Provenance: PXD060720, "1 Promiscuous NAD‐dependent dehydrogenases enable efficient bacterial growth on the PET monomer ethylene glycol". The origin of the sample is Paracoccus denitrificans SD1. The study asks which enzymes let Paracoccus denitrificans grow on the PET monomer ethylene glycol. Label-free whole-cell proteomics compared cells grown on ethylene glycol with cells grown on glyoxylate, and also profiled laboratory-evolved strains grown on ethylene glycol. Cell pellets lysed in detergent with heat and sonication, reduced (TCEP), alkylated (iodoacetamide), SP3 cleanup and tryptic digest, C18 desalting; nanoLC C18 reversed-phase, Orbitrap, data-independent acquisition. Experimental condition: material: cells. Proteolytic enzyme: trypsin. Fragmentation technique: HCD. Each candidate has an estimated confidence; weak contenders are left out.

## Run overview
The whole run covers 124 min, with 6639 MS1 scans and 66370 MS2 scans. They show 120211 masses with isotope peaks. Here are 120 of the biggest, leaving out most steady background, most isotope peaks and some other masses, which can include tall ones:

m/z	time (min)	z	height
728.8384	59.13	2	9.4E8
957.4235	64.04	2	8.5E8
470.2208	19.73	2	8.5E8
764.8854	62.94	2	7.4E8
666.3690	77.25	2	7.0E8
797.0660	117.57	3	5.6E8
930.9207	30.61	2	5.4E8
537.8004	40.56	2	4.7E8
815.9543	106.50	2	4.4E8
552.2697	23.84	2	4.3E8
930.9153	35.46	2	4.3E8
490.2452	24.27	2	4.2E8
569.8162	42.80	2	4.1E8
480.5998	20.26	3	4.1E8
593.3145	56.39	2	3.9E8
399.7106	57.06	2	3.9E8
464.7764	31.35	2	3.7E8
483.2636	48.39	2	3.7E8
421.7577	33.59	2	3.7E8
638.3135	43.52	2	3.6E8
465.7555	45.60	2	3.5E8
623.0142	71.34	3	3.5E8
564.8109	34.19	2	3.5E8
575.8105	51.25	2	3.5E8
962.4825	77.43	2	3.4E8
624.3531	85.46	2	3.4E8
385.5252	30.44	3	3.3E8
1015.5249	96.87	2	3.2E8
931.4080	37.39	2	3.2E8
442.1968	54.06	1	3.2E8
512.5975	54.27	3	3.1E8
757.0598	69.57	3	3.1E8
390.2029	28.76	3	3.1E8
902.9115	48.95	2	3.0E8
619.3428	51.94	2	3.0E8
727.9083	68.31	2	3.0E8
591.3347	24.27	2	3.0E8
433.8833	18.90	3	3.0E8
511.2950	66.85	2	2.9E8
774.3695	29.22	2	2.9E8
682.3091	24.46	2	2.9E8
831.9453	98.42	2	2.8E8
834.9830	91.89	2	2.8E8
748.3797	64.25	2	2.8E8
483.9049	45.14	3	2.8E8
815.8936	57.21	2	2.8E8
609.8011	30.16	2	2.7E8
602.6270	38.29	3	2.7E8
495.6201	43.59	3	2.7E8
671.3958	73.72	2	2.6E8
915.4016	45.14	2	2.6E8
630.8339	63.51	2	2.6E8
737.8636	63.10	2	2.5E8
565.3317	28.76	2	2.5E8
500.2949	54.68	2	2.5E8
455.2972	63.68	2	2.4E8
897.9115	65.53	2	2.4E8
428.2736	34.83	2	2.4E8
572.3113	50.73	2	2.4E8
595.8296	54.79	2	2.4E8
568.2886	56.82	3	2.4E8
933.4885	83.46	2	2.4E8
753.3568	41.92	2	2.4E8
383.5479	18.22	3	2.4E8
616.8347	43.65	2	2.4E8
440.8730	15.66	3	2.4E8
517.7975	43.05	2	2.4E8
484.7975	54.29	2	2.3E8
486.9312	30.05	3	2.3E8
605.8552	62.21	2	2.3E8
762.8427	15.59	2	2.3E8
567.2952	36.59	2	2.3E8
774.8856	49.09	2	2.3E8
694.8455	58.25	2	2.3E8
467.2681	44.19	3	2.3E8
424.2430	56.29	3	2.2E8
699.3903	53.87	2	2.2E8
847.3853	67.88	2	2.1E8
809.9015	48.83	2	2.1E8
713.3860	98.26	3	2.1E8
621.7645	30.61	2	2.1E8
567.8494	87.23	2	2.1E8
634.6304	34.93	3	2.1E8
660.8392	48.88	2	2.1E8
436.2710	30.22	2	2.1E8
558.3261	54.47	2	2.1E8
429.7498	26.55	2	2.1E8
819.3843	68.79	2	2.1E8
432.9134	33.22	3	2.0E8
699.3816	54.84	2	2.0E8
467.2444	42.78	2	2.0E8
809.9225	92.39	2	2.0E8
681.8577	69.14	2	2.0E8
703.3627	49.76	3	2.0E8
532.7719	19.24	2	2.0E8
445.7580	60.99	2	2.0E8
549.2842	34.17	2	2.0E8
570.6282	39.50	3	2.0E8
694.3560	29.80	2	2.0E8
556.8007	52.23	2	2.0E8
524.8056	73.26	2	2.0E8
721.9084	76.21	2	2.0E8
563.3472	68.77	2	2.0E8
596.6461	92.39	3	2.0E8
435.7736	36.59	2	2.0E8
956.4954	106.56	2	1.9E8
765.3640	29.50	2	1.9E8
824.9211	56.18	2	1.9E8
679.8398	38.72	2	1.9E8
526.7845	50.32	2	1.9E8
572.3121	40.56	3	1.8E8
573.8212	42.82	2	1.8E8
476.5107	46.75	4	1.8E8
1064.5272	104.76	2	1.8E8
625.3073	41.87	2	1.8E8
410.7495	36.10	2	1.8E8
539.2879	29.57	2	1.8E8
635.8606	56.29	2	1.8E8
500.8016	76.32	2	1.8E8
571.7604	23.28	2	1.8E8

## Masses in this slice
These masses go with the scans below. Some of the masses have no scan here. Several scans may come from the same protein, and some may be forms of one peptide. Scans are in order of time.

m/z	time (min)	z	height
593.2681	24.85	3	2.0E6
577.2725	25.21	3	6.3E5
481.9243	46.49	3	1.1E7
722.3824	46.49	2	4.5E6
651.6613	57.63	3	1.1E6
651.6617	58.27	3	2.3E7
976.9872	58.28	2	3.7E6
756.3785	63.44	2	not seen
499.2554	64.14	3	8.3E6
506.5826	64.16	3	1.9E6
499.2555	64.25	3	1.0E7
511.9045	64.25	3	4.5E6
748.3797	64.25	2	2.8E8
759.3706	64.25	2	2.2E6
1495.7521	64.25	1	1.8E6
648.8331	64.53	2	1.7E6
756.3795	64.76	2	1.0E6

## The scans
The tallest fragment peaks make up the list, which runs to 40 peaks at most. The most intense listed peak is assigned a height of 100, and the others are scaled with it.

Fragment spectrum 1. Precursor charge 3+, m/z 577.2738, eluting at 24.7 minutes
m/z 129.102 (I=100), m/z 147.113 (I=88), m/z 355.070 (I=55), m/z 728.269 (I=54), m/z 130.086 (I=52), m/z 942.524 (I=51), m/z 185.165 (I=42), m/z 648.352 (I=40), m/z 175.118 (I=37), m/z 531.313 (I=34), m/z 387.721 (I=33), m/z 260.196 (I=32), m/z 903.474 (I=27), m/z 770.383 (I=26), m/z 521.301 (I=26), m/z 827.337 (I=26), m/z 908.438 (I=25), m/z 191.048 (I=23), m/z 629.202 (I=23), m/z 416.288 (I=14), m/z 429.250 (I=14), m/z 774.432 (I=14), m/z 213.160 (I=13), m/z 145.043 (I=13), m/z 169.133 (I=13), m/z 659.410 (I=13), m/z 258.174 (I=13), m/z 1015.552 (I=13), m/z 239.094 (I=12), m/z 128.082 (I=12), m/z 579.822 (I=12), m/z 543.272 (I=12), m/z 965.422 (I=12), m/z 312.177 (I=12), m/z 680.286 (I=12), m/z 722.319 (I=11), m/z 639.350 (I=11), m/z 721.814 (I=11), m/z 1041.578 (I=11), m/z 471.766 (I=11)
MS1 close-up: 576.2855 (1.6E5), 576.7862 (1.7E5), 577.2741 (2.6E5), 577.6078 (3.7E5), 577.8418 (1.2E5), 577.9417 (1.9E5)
Ions assigned:
- 129.102: y1-H2O
- 130.086: y1-NH3
- 147.113: y1
- 185.165: int VL-CO
- 191.048: b2
- 213.160: int VL
- 260.196: y2
- 387.721: y7(2+)
- 416.288: y4
- 531.313: y5
- 579.822: y11(2+)
- 629.202: b6
- 639.350: y12-H2O(2+)
- 648.352: y12(2+)
- 659.410: y6
- 728.269: b7
- 770.383: y14(2+)
- 774.432: y7
- 827.337: b8
- 903.474: y8
Peptide candidates: {"CSDEHGVVEDKDGVLK": "90%"}

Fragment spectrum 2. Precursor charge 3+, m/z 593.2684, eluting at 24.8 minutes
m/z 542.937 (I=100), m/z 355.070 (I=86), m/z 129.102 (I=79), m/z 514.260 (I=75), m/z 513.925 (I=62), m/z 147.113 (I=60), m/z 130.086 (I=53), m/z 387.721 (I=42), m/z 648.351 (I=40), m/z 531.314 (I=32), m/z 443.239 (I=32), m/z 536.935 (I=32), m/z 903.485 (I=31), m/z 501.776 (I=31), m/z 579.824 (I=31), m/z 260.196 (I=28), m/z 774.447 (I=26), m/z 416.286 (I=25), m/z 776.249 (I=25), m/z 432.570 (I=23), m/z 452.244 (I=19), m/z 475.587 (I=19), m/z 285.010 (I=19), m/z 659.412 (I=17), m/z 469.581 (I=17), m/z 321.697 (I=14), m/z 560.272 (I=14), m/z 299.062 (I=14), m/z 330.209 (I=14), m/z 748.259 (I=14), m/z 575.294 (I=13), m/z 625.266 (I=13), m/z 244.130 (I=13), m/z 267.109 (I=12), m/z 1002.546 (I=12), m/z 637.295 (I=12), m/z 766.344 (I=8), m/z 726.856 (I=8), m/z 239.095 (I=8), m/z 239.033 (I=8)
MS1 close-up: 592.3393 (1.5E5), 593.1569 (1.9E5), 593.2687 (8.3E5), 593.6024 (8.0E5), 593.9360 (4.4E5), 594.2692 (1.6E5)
Ions assigned:
- 129.102: y1-H2O
- 130.086: y1-NH3
- 147.113: y1
- 239.033: b2
- 244.130: int DK
- 260.196: y2
- 267.109: int EH
- 321.697: y6-NH3(2+)
- 330.209: y6(2+)
- 387.721: y7(2+)
- 416.286: y4
- 443.239: y8-H2O(2+)
- 452.244: y8(2+)
- 475.587: y13(3+)
- 501.776: y9(2+)
- 513.925: y14(3+)
- 514.260: y14(3+) isotope
- 531.314: y5
- 542.937: y15(3+)
- 579.824: y11(2+)
- 648.351: y12(2+)
- 659.412: y6
- 748.259: a7
- 776.249: b7
- 903.485: y8
- 1002.546: y9
Peptide candidates: {"C[+47.9847]SDEHGVVEDKDGVLK": "40%"}

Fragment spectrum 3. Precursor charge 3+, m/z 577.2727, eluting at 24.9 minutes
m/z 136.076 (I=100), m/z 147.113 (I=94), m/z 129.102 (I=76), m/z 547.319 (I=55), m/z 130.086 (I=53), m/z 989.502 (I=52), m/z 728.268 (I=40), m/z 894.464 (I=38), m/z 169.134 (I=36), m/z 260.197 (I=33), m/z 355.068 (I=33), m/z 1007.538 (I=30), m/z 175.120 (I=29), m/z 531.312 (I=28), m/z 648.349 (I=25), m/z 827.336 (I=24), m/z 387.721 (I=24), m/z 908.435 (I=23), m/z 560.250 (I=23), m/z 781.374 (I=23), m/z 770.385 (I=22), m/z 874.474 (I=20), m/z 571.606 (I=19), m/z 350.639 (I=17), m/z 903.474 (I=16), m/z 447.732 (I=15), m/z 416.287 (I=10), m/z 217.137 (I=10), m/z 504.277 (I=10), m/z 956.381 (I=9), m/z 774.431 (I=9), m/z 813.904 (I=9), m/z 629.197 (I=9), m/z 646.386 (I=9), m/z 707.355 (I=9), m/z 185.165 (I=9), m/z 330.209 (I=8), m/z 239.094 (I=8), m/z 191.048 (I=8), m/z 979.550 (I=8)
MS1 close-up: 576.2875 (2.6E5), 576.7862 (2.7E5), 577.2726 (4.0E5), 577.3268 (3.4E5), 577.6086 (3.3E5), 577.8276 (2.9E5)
Same precursor as scan 1 and at about the same time. Shared peaks include that scan's y2, y4, y5, y7, y7(2+), y8, y12(2+) and y14(2+).
Ions assigned:
- 129.102: y1-H2O
- 130.086: y1-NH3
- 147.113: y1
- 191.048: b2
- 260.197: y2
- 330.209: y6(2+)
- 387.721: y7(2+)
- 416.287: y4
- 531.312: y5
- 571.606: precursor-NH3(3+)
- 629.197: b6
- 648.349: y12(2+)
- 728.268: b7
- 770.385: y14(2+)
- 774.431: y7
- 813.904: y15(2+)
- 827.336: b8
- 903.474: y8
- 956.381: b9
Peptide candidates: {"CSDEHGVVEDKDGVLK": "90%"}

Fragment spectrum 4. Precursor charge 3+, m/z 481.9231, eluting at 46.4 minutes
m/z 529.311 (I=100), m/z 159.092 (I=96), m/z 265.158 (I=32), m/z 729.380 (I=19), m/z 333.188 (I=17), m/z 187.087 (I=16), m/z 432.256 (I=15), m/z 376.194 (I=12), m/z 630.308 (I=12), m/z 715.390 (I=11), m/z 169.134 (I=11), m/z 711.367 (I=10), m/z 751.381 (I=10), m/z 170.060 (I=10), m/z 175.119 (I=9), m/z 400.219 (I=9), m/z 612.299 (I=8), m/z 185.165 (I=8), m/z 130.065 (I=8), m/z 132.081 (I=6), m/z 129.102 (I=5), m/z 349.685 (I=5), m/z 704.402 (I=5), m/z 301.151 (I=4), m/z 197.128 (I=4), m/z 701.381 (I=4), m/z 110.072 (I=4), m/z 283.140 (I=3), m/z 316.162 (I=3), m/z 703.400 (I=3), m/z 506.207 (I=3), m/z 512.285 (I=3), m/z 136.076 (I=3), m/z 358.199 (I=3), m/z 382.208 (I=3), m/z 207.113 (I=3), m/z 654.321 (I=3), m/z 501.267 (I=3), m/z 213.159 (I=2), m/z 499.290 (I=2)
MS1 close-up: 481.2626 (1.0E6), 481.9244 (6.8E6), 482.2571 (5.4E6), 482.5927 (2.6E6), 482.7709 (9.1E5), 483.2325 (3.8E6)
Ions assigned:
- 159.092: imm. W
- 169.134: int PV-CO
- 175.119: y1
- 197.128: int PV
- 265.158: y5(2+)
- 283.140: b3-H2O
- 301.151: b3
- 316.162: y3-NH3
- 333.188: y3
- 349.685: y6-NH3(2+)
- 358.199: y6(2+)
- 382.208: b4-H2O
- 400.219: b4
- 432.256: y4
- 512.285: y5-NH3
- 529.311: y5
- 612.299: b6-H2O
- 630.308: b6
- 701.381: a7
- 711.367: b7-H2O
- 715.390: y6
- 729.380: b7
Peptide candidates: {"N[Deamidated]GKVETVWPVSAR": "98%"}

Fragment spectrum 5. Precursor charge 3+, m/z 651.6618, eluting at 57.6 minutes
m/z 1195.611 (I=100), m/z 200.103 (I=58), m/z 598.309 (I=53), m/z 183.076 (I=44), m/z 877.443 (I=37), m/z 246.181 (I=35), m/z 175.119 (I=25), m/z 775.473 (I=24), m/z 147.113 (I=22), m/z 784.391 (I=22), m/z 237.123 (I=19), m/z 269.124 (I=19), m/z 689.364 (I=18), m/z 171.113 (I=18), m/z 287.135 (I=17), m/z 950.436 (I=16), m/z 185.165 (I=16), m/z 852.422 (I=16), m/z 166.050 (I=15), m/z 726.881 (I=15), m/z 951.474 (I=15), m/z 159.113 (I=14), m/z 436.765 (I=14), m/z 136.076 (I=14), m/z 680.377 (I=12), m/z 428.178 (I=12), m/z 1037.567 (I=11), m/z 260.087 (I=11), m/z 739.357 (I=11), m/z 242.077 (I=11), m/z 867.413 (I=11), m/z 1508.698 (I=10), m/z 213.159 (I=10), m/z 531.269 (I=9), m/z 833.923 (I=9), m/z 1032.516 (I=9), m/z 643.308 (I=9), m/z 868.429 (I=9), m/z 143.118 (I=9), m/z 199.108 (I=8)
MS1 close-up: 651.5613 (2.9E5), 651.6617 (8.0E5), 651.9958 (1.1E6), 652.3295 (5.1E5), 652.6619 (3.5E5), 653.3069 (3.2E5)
Ions assigned:
- 136.076: imm. Y
- 143.118: int GL-CO
- 147.113: y1
- 171.113: int GL
- 183.076: b2-NH3
- 200.103: b2
- 242.077: int DSG-H2O
- 246.181: y2
- 260.087: int DSG
- 269.124: b3-H2O
- 287.135: b3
- 598.309: y10(2+)
- 689.364: y6
- 726.881: y13(2+)
- 784.391: y14(2+)
- 833.923: y15(2+)
- 852.422: y7
- 868.429: y16-H2O(2+)
- 877.443: y16(2+)
- 1195.611: y10
Peptide candidates: {"AQSVDSGLPFVYGRDDVK": "99%"}

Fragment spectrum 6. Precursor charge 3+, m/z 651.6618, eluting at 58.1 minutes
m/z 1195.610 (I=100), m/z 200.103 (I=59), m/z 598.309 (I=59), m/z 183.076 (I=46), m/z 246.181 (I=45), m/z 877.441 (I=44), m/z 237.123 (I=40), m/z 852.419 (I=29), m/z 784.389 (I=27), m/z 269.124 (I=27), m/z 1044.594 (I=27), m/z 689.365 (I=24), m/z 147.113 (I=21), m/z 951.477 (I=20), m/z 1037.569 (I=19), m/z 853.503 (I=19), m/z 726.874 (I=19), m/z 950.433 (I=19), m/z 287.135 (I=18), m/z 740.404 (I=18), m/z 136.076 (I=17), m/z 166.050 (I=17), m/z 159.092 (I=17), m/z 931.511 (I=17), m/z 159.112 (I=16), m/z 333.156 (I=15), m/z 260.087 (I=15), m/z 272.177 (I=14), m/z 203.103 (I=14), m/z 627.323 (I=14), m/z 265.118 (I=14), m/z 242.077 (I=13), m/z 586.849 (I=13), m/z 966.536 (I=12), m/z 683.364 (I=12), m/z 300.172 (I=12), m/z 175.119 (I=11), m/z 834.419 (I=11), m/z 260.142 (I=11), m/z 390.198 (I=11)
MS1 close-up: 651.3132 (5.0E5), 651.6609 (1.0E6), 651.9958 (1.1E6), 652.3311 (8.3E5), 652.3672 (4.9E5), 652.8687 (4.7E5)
Same precursor as scan 5 and at about the same time. Shared peaks include that scan's y1, y2, y7, y10, y10(2+), y13(2+), y14(2+) and y16(2+).
Ions assigned:
- 136.076: imm. Y
- 147.113: y1
- 183.076: b2-NH3
- 200.103: b2
- 242.077: int DSG-H2O
- 246.181: y2
- 260.087: int DSG
- 269.124: b3-H2O
- 287.135: b3
- 598.309: y10(2+)
- 683.364: y12(2+)
- 726.874: y13(2+)
- 784.389: y14(2+)
- 852.419: y7
- 877.441: y16(2+)
- 1195.610: y10
Peptide candidates: {"AQSVDSGLPFVYGRDDVK": "99%"}

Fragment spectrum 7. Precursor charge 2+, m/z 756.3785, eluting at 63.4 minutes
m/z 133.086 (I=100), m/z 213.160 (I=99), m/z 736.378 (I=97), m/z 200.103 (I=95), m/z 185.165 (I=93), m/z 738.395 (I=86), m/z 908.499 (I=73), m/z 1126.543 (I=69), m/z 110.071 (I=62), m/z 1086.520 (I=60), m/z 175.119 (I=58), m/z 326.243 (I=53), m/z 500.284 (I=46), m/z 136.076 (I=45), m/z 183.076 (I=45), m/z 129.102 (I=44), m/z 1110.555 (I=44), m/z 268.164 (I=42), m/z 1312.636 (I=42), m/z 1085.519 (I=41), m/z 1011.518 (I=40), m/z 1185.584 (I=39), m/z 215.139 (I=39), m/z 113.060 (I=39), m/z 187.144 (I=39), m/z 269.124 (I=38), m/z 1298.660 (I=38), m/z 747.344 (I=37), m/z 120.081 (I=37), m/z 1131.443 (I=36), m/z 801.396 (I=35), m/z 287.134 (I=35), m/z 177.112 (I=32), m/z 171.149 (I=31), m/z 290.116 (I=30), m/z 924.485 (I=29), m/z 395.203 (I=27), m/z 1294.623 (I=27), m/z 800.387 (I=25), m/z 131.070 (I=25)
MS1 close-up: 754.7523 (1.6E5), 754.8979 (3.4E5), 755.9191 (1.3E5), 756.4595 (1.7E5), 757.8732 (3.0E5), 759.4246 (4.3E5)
Ions assigned: none made
Peptide candidates: no confident match

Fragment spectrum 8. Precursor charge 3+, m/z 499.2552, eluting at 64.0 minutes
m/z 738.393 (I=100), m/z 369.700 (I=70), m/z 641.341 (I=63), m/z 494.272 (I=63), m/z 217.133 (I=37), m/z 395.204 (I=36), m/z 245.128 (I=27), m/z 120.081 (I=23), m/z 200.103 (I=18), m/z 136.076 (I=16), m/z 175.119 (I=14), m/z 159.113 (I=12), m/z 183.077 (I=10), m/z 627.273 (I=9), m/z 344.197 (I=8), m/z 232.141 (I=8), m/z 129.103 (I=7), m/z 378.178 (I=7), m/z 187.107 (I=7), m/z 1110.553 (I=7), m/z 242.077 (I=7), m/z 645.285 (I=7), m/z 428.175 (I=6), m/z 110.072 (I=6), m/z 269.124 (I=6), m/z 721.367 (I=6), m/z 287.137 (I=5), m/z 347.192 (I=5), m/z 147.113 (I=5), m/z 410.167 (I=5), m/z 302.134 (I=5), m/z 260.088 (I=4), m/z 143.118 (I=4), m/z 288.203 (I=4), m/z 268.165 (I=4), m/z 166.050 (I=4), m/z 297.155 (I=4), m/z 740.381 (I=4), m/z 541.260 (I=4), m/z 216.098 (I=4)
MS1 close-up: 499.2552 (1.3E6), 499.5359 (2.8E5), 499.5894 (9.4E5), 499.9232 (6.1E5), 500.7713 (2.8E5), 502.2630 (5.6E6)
Against scan 5, the neutral mass is about 457.22 Da lighter. The peaks in common include scan 5's b2 and b3. Shifted by that mass, divided by the ion's charge: scan 5's y6 to 232.141 (y2 here), y7 to 395.204 (y3 here), y10 to 738.393 (y6 here), y10(2+) to 369.700 (y6(2+) here).
Ions assigned:
- 120.081: imm. F
- 136.076: imm. Y
- 159.113: int SV-CO
- 175.119: y1
- 183.077: b2-NH3
- 187.107: int SV
- 200.103: b2
- 216.098: int QS
- 217.133: int PF-CO
- 232.141: y2
- 242.077: int DSG-H2O
- 245.128: int PF
- 260.088: int DSG
- 268.165: int GLP
- 269.124: b3-H2O
- 287.137: b3
- 302.134: int SVD
- 344.197: int PFV
- 369.700: y6(2+)
- 378.178: y3-NH3
- 395.204: y3
- 494.272: y4
- 627.273: b7-H2O
- 641.341: y5
- 645.285: b7
- 721.367: y6-NH3
- 738.393: y6
- 1110.553: y10
Peptide candidates: {"AQSVDSGLPFVYGR": "99%"}

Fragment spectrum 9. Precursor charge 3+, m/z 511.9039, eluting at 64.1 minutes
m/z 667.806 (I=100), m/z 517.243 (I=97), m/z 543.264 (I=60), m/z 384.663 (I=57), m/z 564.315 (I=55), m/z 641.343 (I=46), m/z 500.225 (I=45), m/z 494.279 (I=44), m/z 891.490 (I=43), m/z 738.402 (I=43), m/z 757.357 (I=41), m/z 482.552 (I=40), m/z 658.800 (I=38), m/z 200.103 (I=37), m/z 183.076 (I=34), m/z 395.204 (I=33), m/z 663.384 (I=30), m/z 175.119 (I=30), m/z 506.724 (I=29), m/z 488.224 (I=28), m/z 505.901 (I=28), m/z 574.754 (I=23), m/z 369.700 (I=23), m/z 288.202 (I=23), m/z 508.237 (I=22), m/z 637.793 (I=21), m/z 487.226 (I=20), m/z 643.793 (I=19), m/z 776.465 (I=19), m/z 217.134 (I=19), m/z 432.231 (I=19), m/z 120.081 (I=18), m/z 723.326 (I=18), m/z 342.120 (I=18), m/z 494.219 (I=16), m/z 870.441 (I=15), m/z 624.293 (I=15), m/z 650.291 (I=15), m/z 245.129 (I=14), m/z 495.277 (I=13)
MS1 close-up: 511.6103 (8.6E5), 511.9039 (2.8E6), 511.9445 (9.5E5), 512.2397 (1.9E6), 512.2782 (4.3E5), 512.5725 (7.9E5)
Relative to scan 8, this peptide measures about 37.95 Da heavier. Recurring here: scan 8's b2, y1, y3, y4, y5, y6 and y6(2+).
Ions assigned:
- 120.081: imm. F
- 175.119: y1
- 183.076: b2-NH3
- 200.103: b2
- 217.134: int PF-CO
- 245.129: int PF
- 369.700: y6(2+)
- 395.204: y3
- 488.224: y13(3+)
- 494.279: y4
- 505.901: precursor-H2O(3+)
- 574.754: y10(2+)
- 624.293: y11(2+)
- 641.343: y5
- 658.800: y12-H2O(2+)
- 667.806: y12(2+)
- 723.326: y13-NH3(2+)
- 738.402: y6
Peptide candidates: {"AQSVDSGLPFVYGR and a calcium ion in place of two protons (+37.947 Da), position not fixed by the fragments": "90%"}

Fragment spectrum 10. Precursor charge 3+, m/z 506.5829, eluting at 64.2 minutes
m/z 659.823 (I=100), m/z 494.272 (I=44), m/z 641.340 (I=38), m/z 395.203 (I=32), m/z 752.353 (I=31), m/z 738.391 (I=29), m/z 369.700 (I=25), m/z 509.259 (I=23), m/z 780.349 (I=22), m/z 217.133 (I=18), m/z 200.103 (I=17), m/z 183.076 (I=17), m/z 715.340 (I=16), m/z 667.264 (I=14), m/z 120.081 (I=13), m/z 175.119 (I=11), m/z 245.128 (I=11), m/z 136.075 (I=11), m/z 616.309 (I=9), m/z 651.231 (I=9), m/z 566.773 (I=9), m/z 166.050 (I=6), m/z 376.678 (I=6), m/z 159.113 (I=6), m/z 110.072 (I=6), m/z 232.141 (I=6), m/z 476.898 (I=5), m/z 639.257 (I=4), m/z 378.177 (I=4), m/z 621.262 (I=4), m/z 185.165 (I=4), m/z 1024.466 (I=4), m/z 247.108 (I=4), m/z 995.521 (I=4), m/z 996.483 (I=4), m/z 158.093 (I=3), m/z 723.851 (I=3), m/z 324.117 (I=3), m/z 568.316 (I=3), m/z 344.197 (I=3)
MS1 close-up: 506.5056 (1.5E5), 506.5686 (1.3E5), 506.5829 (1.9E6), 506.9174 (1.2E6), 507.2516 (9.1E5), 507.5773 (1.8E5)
Relative to scan 8, the neutral mass is about 21.98 Da heavier. Shared peaks include scan 8's b2, y1, y2, y3, y4, y5, y6 and y6(2+). Moved by the same mass: scan 8's b7 to 667.264.
Ions assigned:
- 120.081: imm. F
- 136.075: imm. Y
- 158.093: y1-NH3
- 175.119: y1
- 183.076: b2-NH3
- 200.103: b2
- 217.133: int PF-CO
- 232.141: y2
- 245.128: int PF
- 324.117: int SVD[Cation:Na]
- 344.197: int PFV
- 369.700: y6(2+)
- 378.177: y3-NH3
- 395.203: y3
- 494.272: y4
- 566.773: y10(2+)
- 616.309: y11(2+)
- 641.340: y5
- 659.823: y12(2+)
- 667.264: b7
- 715.340: y13-NH3(2+)
- 723.851: y13(2+)
- 738.391: y6
- 752.353: a8
- 780.349: b8
- 995.521: y9
- 1024.466: b10
Peptide candidates: {"AQSVDSGLPFVYGR with a sodium ion in place of a proton (+21.982 Da) (unlocalised)": "90%"}

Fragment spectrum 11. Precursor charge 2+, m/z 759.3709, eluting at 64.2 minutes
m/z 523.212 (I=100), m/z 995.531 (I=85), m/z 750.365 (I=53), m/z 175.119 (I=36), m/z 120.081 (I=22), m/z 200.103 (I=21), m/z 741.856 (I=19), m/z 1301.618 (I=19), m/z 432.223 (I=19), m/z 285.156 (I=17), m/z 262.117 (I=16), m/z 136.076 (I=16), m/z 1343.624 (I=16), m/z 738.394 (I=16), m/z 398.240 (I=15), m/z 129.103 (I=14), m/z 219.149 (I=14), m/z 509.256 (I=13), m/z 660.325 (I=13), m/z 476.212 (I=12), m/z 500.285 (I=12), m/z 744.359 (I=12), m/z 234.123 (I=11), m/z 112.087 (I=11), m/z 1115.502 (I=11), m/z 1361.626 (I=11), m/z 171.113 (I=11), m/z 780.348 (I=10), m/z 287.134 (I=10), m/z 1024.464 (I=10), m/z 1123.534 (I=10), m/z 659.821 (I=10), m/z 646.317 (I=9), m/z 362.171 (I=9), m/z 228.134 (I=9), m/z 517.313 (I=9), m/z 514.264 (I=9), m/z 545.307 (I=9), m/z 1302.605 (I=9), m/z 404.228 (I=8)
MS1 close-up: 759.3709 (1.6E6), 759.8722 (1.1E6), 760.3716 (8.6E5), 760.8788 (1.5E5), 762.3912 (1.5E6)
Same neutral mass as scan 10, at another charge and at about the same time. Shared peaks include that scan's b2, b8, b10, y1, y6, y9 and y12(2+).
Ions assigned:
- 112.087: imm. R-NH3
- 120.081: imm. F
- 136.076: imm. Y
- 171.113: int GL
- 175.119: y1
- 200.103: b2
- 287.134: b3
- 523.212: b5
- 659.821: y12(2+)
- 660.325: y12(2+) isotope
- 738.394: y6
- 750.365: precursor-H2O(2+)
- 780.348: b8
- 995.531: y9
- 1024.464: b10
- 1123.534: b11
- 1301.618: y12-NH3
- 1343.624: b13
Peptide candidates: {"AQSVDSGLPFVYGR with a sodium ion in place of a proton (+21.982 Da) (unlocalised)": "90%"}

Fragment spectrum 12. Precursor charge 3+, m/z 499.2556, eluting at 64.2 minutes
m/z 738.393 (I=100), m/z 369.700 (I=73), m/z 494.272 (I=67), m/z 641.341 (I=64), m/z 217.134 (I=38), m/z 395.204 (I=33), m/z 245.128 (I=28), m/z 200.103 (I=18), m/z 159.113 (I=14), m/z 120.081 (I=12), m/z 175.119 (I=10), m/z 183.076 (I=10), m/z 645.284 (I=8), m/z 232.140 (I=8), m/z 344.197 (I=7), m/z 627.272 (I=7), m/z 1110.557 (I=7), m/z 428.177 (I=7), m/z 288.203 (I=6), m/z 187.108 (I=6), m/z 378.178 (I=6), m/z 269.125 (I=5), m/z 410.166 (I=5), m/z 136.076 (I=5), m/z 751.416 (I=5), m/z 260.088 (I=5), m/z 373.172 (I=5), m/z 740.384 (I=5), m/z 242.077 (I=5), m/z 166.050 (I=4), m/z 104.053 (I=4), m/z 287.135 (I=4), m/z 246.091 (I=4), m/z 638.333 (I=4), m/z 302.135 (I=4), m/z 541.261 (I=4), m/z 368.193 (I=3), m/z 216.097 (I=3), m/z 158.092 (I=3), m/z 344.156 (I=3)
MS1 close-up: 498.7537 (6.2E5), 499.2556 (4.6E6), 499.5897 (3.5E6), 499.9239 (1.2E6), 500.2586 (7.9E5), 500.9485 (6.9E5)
Same precursor as scan 8 and at about the same time. The peaks in common include that scan's y1, y2, y3, y4, y5, y6, y6(2+) and y10.
Ions assigned:
- 120.081: imm. F
- 136.076: imm. Y
- 158.092: y1-NH3
- 159.113: int SV-CO
- 175.119: y1
- 183.076: b2-NH3
- 187.108: int SV
- 200.103: b2
- 216.097: int QS
- 217.134: int PF-CO
- 232.140: y2
- 242.077: int DSG-H2O
- 245.128: int PF
- 260.088: int DSG
- 269.125: b3-H2O
- 287.135: b3
- 302.135: int SVD
- 344.197: int PFV
- 368.193: b4-H2O
- 369.700: y6(2+)
- 373.172: int DSGL
- 378.178: y3-NH3
- 395.204: y3
- 494.272: y4
- 627.272: b7-H2O
- 641.341: y5
- 645.284: b7
- 738.393: y6
- 1110.557: y10
Peptide candidates: {"AQSVDSGLPFVYGR": "99%"}

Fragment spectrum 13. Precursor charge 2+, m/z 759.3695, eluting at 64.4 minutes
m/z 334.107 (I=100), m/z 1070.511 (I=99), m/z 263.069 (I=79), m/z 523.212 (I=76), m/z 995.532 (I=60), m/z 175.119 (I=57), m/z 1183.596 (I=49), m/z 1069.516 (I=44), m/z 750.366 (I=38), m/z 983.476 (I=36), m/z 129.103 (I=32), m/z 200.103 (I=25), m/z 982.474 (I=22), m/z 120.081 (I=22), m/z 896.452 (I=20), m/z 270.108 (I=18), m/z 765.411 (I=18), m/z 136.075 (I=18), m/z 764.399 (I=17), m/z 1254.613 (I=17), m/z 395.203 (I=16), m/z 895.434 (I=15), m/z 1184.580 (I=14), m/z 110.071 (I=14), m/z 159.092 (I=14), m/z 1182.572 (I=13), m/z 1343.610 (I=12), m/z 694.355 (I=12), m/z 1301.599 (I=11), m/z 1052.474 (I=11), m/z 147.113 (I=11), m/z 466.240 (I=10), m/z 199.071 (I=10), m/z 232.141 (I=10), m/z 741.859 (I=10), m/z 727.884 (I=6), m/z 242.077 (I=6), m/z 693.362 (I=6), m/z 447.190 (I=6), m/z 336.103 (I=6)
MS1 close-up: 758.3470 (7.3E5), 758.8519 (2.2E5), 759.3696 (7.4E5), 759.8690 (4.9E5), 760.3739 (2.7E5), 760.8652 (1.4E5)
Ions assigned:
- 120.081: imm. F
- 136.075: imm. Y
- 175.119: y1
- 200.103: b2
- 232.141: y2
- 270.108: b3-NH3
- 395.203: y3
- 523.212: b5
- 750.366: precursor-H2O(2+)
- 995.532: y9
Peptide candidates: {"AQSVDSGLPFVYGR with a sodium ion in place of a proton (+21.982 Da) (unlocalised)": "40%"}

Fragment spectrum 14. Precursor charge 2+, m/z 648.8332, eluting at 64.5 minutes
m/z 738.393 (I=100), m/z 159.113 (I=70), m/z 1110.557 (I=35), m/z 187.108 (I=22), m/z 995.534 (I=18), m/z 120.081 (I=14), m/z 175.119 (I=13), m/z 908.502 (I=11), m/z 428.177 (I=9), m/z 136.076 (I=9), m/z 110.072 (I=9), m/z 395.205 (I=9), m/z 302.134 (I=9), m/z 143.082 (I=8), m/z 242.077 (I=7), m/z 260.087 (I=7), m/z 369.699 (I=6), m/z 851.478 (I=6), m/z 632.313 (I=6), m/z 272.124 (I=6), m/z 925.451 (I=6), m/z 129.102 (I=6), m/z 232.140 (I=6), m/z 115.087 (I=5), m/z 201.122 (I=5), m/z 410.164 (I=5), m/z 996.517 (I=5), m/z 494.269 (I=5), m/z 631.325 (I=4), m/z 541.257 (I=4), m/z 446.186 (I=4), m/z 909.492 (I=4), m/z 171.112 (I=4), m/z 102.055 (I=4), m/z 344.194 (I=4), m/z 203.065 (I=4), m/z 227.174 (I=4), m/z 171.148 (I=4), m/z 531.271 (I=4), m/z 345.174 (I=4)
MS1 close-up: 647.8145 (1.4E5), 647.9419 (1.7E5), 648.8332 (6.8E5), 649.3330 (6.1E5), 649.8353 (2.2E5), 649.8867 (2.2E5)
Against scan 8, the neutral mass is about 199.09 Da lighter. Shared peaks include scan 8's y1, y2, y3, y4, y6, y6(2+) and y10. Moved by the same mass: that scan's b7 to 446.186 (b5 here).
Ions assigned:
- 120.081: imm. F
- 136.076: imm. Y
- 159.113: a2
- 171.112: int GL
- 175.119: y1
- 187.108: b2
- 203.065: int DS
- 232.140: y2
- 242.077: int DSG-H2O
- 260.087: int DSG
- 302.134: b3
- 344.194: int PFV
- 369.699: y6(2+)
- 395.205: y3
- 428.177: b5-H2O
- 446.186: b5
- 494.269: y4
- 541.257: b6-H2O
- 738.393: y6
- 851.478: y7
- 908.502: y8
- 995.534: y9
- 1110.557: y10
Peptide candidates: {"SVDSGLPFVYGR": "99%"}

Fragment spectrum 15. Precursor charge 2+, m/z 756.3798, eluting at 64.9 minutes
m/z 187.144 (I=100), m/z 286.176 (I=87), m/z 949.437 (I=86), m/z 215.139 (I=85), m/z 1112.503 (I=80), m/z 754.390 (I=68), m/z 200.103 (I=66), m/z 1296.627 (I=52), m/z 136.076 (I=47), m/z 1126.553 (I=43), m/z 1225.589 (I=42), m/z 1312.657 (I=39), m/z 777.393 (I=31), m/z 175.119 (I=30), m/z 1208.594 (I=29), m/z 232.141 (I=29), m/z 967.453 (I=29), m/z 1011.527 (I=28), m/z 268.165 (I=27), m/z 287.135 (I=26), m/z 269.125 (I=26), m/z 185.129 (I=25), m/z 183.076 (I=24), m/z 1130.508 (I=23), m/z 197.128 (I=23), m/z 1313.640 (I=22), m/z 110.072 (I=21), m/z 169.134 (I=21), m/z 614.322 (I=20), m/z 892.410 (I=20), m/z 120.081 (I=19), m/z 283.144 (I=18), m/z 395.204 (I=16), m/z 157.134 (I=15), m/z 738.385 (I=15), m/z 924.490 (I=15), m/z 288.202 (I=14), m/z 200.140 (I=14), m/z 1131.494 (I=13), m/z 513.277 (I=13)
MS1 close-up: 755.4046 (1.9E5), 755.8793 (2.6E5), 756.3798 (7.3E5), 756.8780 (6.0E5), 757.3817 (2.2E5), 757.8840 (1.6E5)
Relative to scan 12, this peptide measures about 16.00 Da heavier. The peaks in common include scan 12's b2, b3, y1, y2 and y3. Shifted by that mass: scan 12's y6 to 754.390, y10 to 1126.553.
Ions assigned:
- 120.081: imm. F
- 136.076: imm. Y
- 175.119: y1
- 183.076: b2-NH3
- 200.103: b2
- 232.141: y2
- 269.125: b3-H2O
- 287.135: b3
- 395.204: y3
- 754.390: y6
- 924.490: y8
- 1011.527: y9
- 1126.553: y10
- 1208.594: y11-NH3
- 1312.657: y12
Peptide candidates: {"AQSVDSGLP[Oxidation]FVYGR": "70%"}

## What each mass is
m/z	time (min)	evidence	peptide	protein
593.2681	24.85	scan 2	C[+47.9847]SDEHGVVEDKDGVLK (only a guess)	bhcC (or a close relative), if the peptide is right
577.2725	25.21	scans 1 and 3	CSDEHGVVEDKDGVLK	bhcC (or a close relative)
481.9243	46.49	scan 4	N[Deamidated]GKVETVWPVSAR	bhcC (or a close relative)
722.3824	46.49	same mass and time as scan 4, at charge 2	N[Deamidated]GKVETVWPVSAR	bhcC (or a close relative)
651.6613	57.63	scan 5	AQSVDSGLPFVYGRDDVK	bhcC (or a close relative)
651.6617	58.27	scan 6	AQSVDSGLPFVYGRDDVK	bhcC (or a close relative)
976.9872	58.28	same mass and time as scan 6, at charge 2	AQSVDSGLPFVYGRDDVK	bhcC (or a close relative)
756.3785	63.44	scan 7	unassigned	-
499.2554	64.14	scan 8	AQSVDSGLPFVYGR	bhcC (or a close relative)
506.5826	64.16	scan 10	AQSVDSGLPFVYGR plus a sodium ion in place of a proton (+21.982 Da), site not determined	bhcC (or a close relative)
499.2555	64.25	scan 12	AQSVDSGLPFVYGR	bhcC (or a close relative)
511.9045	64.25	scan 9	AQSVDSGLPFVYGR, carrying a calcium ion in place of two protons (+37.947 Da) at an undetermined site	bhcC (or a close relative)
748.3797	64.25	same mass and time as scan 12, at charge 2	AQSVDSGLPFVYGR	bhcC (or a close relative)
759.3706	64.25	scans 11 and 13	AQSVDSGLPFVYGR plus a sodium ion in place of a proton (+21.982 Da), site not determined	bhcC (or a close relative)
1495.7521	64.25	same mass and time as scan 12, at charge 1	AQSVDSGLPFVYGR	bhcC (or a close relative)
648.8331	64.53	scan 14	SVDSGLPFVYGR	bhcC (or a close relative)
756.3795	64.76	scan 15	AQSVDSGLP[Oxidation]FVYGR (uncertain)	bhcC (or a close relative), if the peptide is right

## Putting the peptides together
- Scans 1, 3, 4, 5, 6, 8, 9, 10, 11, 12 and 14: 5 peptides of 3-hydroxy-D-aspartate aldolase (bhcC, A1B8Z1). These scans cover residues 308-325, 329-344 and 371-383 of its 387 residues. Each could also come from a close relative. Scans 2, 13 and 15 may belong here too.